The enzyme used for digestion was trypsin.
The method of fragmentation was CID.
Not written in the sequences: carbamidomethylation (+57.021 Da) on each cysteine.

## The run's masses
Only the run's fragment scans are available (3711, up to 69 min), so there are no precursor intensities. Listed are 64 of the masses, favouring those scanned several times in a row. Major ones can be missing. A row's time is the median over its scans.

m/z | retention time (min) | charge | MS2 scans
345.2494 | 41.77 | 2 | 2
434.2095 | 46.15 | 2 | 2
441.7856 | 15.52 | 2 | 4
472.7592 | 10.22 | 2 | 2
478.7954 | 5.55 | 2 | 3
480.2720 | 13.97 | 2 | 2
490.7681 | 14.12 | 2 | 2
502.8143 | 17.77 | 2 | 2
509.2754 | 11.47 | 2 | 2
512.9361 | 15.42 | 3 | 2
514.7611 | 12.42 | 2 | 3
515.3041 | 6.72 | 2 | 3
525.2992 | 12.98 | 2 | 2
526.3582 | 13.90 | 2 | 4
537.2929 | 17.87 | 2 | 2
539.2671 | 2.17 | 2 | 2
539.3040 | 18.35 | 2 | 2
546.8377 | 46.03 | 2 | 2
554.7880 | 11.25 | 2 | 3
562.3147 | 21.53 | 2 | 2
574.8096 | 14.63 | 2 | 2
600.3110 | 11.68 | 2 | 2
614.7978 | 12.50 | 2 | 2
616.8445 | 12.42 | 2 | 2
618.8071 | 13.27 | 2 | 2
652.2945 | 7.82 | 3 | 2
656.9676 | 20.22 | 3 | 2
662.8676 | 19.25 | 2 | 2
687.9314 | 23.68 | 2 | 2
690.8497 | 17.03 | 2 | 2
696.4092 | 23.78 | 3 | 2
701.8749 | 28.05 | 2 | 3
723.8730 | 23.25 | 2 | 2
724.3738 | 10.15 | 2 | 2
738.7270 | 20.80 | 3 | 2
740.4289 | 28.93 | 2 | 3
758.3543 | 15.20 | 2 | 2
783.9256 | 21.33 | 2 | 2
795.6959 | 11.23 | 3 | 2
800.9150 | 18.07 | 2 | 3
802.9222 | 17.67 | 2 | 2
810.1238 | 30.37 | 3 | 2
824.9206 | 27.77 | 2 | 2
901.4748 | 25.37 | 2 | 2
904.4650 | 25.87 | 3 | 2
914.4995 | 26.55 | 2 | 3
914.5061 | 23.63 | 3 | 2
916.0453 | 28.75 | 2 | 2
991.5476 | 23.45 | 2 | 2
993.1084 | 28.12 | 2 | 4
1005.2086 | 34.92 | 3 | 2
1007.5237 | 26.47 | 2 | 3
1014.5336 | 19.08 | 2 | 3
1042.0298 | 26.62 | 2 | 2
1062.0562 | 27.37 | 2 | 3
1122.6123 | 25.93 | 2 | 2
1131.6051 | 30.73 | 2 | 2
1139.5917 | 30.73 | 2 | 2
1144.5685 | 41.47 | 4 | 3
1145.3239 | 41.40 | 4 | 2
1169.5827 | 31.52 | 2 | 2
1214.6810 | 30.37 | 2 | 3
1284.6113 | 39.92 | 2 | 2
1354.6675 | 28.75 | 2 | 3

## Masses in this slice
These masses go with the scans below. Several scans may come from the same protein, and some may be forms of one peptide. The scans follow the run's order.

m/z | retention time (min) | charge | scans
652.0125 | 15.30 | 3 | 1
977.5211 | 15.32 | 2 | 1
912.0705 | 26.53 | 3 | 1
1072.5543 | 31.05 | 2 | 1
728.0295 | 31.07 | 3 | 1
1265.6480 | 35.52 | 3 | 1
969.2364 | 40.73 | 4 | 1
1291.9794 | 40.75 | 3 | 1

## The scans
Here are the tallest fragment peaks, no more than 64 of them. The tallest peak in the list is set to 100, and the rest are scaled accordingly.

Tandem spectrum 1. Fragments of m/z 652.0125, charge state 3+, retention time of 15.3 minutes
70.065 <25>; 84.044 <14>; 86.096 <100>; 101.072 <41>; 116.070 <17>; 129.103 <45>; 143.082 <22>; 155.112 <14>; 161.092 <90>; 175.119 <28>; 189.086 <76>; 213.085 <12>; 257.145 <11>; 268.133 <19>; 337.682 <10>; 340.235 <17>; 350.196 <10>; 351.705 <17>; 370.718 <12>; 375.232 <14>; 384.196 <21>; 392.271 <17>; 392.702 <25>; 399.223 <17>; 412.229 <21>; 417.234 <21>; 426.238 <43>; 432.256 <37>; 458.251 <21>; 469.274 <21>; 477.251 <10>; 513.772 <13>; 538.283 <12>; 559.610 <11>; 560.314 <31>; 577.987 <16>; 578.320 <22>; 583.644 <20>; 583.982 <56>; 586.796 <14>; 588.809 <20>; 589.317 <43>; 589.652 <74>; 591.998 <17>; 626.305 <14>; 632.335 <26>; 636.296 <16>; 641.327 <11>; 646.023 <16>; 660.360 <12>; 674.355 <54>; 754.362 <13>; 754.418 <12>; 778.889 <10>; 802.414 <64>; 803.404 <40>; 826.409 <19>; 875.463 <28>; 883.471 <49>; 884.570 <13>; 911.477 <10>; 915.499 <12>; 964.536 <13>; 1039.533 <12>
Fragment assignments: 175.119 is y_1 | 375.232 is y_3 | 432.256 is y_4 | 560.314 is y_5 | 674.355 is y_6 | 337.682 is y_6(2+) | 802.414 is y_7 | 915.499 is y_8 | 458.251 is y_8(2+) | 883.471 is y_16(2+) | 589.317 is y_16(3+) | 189.086 is b_2 | 399.223 is b_4 | 911.477 is b_9 | 1039.533 is b_10 | 392.702 is y_7-H2O(2+) | 513.772 is y_9-NH3(2+) | 268.133 is b_3-H2O | 632.335 is b_12-NH3(2+) | 161.092 is a_2 | 213.085 is int(PD) | 70.065 is Imm-P | 84.044 is Imm-Q-NH3 | 86.096 is Imm-L/I | 101.072 is Imm-Q | 589.652 is y_16(3+) M+1
Shortlist:
1. STPIKAPDTQLQNQGSLR | 0.99

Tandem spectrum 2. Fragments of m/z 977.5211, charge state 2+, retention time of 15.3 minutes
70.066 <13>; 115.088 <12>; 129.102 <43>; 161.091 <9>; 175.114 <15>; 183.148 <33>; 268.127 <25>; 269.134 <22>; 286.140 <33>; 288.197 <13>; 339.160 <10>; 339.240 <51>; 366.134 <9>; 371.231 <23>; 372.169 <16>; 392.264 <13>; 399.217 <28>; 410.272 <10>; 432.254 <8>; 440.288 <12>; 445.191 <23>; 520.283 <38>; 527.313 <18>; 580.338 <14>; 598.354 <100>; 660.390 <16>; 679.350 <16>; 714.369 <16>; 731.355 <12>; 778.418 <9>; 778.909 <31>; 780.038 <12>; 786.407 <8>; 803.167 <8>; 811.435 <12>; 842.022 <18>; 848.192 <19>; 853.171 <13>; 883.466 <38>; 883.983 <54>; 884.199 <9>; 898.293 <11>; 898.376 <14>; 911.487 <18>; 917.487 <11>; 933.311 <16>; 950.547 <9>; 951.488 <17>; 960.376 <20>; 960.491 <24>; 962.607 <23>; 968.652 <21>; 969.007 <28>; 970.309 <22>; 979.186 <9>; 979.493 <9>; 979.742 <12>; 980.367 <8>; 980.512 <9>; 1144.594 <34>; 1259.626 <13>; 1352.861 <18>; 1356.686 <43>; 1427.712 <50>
Same neutral mass as scan 1, at another charge and at about the same time. Shared peaks include that scan's b_4, b_9, y_4 and y_16(2+).
Fragment assignments: 432.254 is y_4 | 1144.594 is y_10 | 1259.626 is y_11 | 1356.686 is y_12 | 1427.712 is y_13 | 714.369 is y_13(2+) | 778.418 is y_14(2+) | 883.466 is y_16(2+) | 286.140 is b_3 | 399.217 is b_4 | 527.313 is b_5 | 598.354 is b_6 | 911.487 is b_9 | 520.283 is b_10(2+) | 268.127 is b_3-H2O | 580.338 is b_6-H2O | 161.091 is a_2 | 969.007 is parent-NH3(2+) | 339.240 is int(PIK) | 410.272 is int(PIKA) | 440.288 is int(TPIK) | 70.066 is Imm-P
Shortlist:
1. STPIKAPDTQLQNQGSLR | 0.99

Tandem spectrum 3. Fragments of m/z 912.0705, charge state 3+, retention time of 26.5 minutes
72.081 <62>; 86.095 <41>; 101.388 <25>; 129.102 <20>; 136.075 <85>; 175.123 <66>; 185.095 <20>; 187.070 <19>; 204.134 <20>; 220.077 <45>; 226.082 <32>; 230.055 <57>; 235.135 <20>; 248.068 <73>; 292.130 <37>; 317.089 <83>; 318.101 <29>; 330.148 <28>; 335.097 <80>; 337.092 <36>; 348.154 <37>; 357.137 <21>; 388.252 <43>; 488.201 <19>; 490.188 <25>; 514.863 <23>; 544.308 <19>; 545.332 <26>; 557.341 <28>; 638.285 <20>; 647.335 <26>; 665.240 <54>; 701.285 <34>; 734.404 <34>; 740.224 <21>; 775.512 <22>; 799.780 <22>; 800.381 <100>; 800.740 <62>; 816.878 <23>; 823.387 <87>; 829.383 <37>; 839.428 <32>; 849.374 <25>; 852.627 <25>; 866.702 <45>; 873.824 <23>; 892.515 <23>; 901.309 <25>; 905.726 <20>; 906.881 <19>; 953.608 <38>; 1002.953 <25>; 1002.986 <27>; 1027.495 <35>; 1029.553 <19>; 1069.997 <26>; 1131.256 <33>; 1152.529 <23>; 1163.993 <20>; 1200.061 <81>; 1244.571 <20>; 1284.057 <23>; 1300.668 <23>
Fragment assignments: 204.134 is y_2 | 388.252 is y_4 | 1069.997 is y_19(2+) | 1200.061 is y_21(2+) | 829.383 is y_22(3+) | 248.068 is b_2 | 335.097 is b_3 | 129.102 is y_1-H2O | 230.055 is b_2-H2O | 317.089 is b_3-H2O | 220.077 is a_2 | 905.726 is parent-H2O(3+) | 348.154 is int(SPY) | 72.081 is Imm-V | 86.095 is Imm-L/I | 136.075 is Imm-Y
Shortlist:
1. CSSPYSCSECLQVFHVFAGEALGK at M+1 | 0.45

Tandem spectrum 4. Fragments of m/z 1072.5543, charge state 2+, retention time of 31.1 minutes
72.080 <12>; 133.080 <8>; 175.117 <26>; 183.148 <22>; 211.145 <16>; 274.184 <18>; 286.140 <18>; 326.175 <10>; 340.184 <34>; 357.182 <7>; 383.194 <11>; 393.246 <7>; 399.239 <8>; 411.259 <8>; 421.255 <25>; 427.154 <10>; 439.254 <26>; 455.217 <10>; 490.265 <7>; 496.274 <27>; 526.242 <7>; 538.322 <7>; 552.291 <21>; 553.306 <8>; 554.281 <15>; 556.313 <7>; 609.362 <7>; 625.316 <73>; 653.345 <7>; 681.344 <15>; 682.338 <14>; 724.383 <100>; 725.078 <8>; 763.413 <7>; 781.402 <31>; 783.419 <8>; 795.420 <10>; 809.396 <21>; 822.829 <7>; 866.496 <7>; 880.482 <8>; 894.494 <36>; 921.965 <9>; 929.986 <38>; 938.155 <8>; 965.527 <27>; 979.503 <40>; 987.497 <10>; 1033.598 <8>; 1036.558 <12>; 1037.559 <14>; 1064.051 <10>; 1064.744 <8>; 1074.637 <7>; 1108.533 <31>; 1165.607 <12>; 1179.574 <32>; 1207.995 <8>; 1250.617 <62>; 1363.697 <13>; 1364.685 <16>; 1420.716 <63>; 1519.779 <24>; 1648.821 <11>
Fragment assignments: 175.117 is y_1 | 274.184 is y_2 | 421.255 is y_3 | 552.291 is y_4 | 681.344 is y_5 | 809.396 is y_6 | 979.503 is y_8 | 1108.533 is y_9 | 1179.574 is y_10 | 1250.617 is y_11 | 1363.697 is y_12 | 1420.716 is y_13 | 1519.779 is y_14 | 1648.821 is y_15 | 929.986 is y_17(2+) | 987.497 is y_18(2+) | 286.140 is b_3 | 383.194 is b_4 | 496.274 is b_5 | 625.316 is b_6 | 724.383 is b_7 | 781.402 is b_8 | 894.494 is b_9 | 965.527 is b_10 | 1036.558 is b_11 | 1165.607 is b_12 | 866.496 is a_9 | 1064.051 is parent-NH3(2+) | 183.148 is int(PI-CO) | 211.145 is int(PI) | 340.184 is int(PIE) | 439.254 is int(PIEV) | 72.080 is Imm-V | 1037.559 is b_11 M+1
Shortlist:
1. VADPIEVGIAAEGLQEMFVR | 0.99

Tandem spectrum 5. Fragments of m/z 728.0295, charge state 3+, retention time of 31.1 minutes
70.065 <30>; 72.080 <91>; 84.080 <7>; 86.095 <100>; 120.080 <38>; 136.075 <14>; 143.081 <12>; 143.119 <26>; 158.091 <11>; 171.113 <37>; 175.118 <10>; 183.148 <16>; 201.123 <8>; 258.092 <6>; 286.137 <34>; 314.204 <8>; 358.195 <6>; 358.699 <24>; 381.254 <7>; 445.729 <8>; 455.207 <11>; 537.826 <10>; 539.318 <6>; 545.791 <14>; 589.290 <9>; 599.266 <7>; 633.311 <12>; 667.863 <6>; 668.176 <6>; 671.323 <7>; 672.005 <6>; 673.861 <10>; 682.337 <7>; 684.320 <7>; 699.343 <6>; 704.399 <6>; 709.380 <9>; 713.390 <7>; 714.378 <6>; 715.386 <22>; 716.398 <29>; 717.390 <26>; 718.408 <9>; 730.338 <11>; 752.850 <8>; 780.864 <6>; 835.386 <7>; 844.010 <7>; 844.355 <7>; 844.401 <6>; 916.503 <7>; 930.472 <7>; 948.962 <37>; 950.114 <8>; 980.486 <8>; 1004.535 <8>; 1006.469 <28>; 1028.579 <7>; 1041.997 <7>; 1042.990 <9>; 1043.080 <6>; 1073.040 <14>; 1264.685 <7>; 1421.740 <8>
Fragment assignments: no assignments
Shortlist: unidentified

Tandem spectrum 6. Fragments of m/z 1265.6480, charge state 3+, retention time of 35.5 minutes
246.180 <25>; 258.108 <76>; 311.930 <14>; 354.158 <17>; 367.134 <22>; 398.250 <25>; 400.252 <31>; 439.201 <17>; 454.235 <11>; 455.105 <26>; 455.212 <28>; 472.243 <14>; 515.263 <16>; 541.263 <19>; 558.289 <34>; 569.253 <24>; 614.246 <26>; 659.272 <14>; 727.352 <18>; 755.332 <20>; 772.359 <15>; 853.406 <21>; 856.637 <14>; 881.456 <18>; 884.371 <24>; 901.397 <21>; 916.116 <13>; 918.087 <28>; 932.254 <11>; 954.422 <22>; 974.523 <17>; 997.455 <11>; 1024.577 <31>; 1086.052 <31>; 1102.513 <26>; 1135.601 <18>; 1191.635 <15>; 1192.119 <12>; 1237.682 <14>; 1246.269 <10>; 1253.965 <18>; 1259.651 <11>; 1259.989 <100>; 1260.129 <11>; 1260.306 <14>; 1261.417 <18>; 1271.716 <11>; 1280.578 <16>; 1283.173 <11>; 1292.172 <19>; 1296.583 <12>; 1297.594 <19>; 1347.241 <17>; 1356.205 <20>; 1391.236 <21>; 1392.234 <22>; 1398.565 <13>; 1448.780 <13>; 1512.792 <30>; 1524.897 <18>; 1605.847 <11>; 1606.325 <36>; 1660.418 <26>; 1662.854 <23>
Fragment assignments: 246.180 is y_2 | 881.456 is y_16(2+) | 1191.635 is y_22(2+) | 1391.236 is y_26(2+) | 258.108 is b_2 | 472.243 is b_4 | 772.359 is b_6 | 901.397 is b_7 | 1283.173 is y_24-NH3(2+) | 454.235 is b_4-H2O | 455.212 is b_4-NH3 | 569.253 is b_5-NH3 | 755.332 is b_6-NH3 | 884.371 is b_7-NH3 | 997.455 is b_8-NH3 | 1297.594 is b_11-NH3 | 1259.651 is parent-H2O(3+) | 1259.989 is parent-NH3(3+) | 515.263 is int(LTNW)
Shortlist:
1. QELTNWEIAQTVLVALHSSSPTQEVMEEATLIVK | 0.60

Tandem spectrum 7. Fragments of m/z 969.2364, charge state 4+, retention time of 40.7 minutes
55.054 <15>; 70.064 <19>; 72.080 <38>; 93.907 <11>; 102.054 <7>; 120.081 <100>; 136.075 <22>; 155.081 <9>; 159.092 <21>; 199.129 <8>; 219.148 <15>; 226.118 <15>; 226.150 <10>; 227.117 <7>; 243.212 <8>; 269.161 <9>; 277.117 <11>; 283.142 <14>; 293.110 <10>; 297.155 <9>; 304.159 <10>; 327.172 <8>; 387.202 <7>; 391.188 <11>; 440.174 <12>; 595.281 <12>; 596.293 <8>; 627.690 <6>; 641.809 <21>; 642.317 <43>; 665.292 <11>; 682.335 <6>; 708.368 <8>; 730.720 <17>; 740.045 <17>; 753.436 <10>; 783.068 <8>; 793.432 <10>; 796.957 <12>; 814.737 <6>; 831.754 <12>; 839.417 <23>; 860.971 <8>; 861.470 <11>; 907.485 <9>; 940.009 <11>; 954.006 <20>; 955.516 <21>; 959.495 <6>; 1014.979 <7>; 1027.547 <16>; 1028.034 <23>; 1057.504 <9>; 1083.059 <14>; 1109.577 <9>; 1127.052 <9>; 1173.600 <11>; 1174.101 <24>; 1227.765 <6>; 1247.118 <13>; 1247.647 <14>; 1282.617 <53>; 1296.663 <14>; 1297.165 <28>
Fragment assignments: 304.159 is y_2 | 391.188 is y_3 | 595.281 is y_5 | 708.368 is y_6 | 839.417 is y_7 | 1057.504 is y_9 | 1282.617 is y_12 | 641.809 is y_12(2+) | 753.436 is b_6 | 860.971 is b_15(2+) | 954.006 is b_16(2+) | 1027.547 is b_17(2+) | 1173.600 is b_19(2+) | 1247.118 is b_20(2+) | 831.754 is b_20(3+) | 1296.663 is b_21(2+) | 682.335 is y_13-H2O(2+) | 155.081 is int(PG) | 226.118 is int(PGA) | 277.117 is int(EF) | 293.110 is int(YE) | 297.155 is int(PGAA) | 70.064 is Imm-P | 72.080 is Imm-V | 102.054 is Imm-E | 120.081 is Imm-F | 136.075 is Imm-Y | 159.092 is Imm-W | 861.470 is b_15(2+) M+1 | 1174.101 is b_19(2+) M+1 | 1297.165 is b_21(2+) M+1
Shortlist:
1. LEWPKVPSNVRSVVEWFYEFVPGAAFMLGFSER | 0.90

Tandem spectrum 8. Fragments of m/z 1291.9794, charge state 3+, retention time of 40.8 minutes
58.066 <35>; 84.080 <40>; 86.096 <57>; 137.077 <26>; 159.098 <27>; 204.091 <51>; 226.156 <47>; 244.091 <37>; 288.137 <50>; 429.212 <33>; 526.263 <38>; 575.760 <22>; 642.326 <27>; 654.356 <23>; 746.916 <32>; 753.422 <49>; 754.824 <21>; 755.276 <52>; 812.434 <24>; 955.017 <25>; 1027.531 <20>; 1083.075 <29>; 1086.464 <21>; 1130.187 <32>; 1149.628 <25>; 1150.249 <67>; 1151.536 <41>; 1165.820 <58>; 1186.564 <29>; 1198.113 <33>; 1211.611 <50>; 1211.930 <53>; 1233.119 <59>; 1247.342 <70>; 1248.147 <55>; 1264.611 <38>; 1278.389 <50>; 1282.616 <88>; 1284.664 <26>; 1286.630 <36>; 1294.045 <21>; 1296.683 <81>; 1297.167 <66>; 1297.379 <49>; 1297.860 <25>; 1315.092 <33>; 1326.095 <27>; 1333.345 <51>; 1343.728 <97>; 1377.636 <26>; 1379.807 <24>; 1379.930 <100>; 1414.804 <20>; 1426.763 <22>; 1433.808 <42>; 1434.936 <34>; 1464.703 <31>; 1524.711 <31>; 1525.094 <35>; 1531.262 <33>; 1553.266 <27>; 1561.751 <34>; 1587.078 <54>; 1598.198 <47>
The same neutral mass as scan 7, at another charge and at about the same time. Shared peaks include that scan's b_6, b_17(2+), b_21(2+) and y_12.
Fragment assignments: 1282.616 is y_12 | 429.212 is b_3 | 526.263 is b_4 | 654.356 is b_5 | 753.422 is b_6 | 746.916 is b_13(2+) | 1027.531 is b_17(2+) | 1296.683 is b_21(2+) | 1264.611 is y_12-H2O | 84.080 is Imm-K-NH3 | 86.096 is Imm-L/I
Shortlist:
1. LEWPKVPSNVRSVVEWFYEFVPGAAFMLGFSER | 0.60

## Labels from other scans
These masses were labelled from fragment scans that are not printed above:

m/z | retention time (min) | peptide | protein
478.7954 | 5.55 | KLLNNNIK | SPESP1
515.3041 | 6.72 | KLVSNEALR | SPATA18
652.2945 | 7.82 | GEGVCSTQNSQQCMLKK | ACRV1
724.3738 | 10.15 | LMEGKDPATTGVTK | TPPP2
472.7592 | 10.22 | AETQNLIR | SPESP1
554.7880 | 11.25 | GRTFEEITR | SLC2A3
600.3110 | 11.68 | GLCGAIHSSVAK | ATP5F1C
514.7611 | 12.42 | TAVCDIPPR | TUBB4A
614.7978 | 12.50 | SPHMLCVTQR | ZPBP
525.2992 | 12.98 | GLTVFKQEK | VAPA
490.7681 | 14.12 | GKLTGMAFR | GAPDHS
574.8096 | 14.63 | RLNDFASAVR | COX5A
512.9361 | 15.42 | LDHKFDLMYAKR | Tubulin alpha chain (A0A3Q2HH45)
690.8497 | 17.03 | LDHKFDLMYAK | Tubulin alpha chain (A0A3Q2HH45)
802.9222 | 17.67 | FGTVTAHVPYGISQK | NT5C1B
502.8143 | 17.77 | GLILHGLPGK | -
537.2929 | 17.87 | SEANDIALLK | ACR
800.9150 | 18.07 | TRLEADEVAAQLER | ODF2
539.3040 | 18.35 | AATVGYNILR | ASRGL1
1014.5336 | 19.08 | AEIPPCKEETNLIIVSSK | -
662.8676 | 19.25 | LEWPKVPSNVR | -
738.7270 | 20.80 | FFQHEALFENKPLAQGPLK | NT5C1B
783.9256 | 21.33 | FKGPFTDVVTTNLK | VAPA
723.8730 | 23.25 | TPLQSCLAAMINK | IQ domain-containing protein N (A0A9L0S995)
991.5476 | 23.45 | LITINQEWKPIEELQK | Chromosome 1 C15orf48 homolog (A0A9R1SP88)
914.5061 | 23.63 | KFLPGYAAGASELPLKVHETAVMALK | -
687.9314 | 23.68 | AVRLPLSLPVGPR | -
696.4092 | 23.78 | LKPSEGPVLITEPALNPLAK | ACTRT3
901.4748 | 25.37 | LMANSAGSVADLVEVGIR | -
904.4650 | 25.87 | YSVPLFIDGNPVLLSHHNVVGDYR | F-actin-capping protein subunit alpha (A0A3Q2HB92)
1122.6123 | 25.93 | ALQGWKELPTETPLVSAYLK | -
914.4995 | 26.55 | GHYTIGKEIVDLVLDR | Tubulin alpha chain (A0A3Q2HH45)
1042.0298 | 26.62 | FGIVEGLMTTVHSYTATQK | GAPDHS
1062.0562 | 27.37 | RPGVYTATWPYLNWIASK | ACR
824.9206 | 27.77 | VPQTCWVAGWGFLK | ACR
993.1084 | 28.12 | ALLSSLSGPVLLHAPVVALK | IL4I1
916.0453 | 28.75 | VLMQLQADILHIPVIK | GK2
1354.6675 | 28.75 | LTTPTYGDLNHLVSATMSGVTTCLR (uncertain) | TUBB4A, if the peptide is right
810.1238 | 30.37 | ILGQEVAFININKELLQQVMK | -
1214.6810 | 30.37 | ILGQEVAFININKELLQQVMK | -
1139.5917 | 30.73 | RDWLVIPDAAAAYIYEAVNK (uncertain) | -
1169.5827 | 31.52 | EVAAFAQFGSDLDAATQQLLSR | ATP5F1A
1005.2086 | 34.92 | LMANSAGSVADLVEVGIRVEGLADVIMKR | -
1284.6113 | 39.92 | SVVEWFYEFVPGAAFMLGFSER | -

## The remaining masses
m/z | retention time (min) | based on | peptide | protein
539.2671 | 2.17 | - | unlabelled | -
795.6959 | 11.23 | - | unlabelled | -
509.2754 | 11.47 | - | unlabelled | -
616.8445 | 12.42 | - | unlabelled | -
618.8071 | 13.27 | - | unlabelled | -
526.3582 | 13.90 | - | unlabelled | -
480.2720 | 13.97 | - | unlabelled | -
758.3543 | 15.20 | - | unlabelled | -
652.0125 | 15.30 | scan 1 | STPIKAPDTQLQNQGSLR | -
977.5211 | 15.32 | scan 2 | STPIKAPDTQLQNQGSLR | -
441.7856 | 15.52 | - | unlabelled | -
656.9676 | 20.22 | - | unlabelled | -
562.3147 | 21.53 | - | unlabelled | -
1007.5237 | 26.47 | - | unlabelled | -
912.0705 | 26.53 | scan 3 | CSSPYSCSECLQVFHVFAGEALGK at M+1 (only a guess) | -
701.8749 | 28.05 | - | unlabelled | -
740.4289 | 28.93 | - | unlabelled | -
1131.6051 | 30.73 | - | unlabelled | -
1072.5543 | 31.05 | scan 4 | VADPIEVGIAAEGLQEMFVR | -
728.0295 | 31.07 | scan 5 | unlabelled | -
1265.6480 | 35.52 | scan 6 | QELTNWEIAQTVLVALHSSSPTQEVMEEATLIVK (uncertain) | -
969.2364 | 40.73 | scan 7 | LEWPKVPSNVRSVVEWFYEFVPGAAFMLGFSER | -
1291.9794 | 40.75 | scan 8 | LEWPKVPSNVRSVVEWFYEFVPGAAFMLGFSER (uncertain) | -
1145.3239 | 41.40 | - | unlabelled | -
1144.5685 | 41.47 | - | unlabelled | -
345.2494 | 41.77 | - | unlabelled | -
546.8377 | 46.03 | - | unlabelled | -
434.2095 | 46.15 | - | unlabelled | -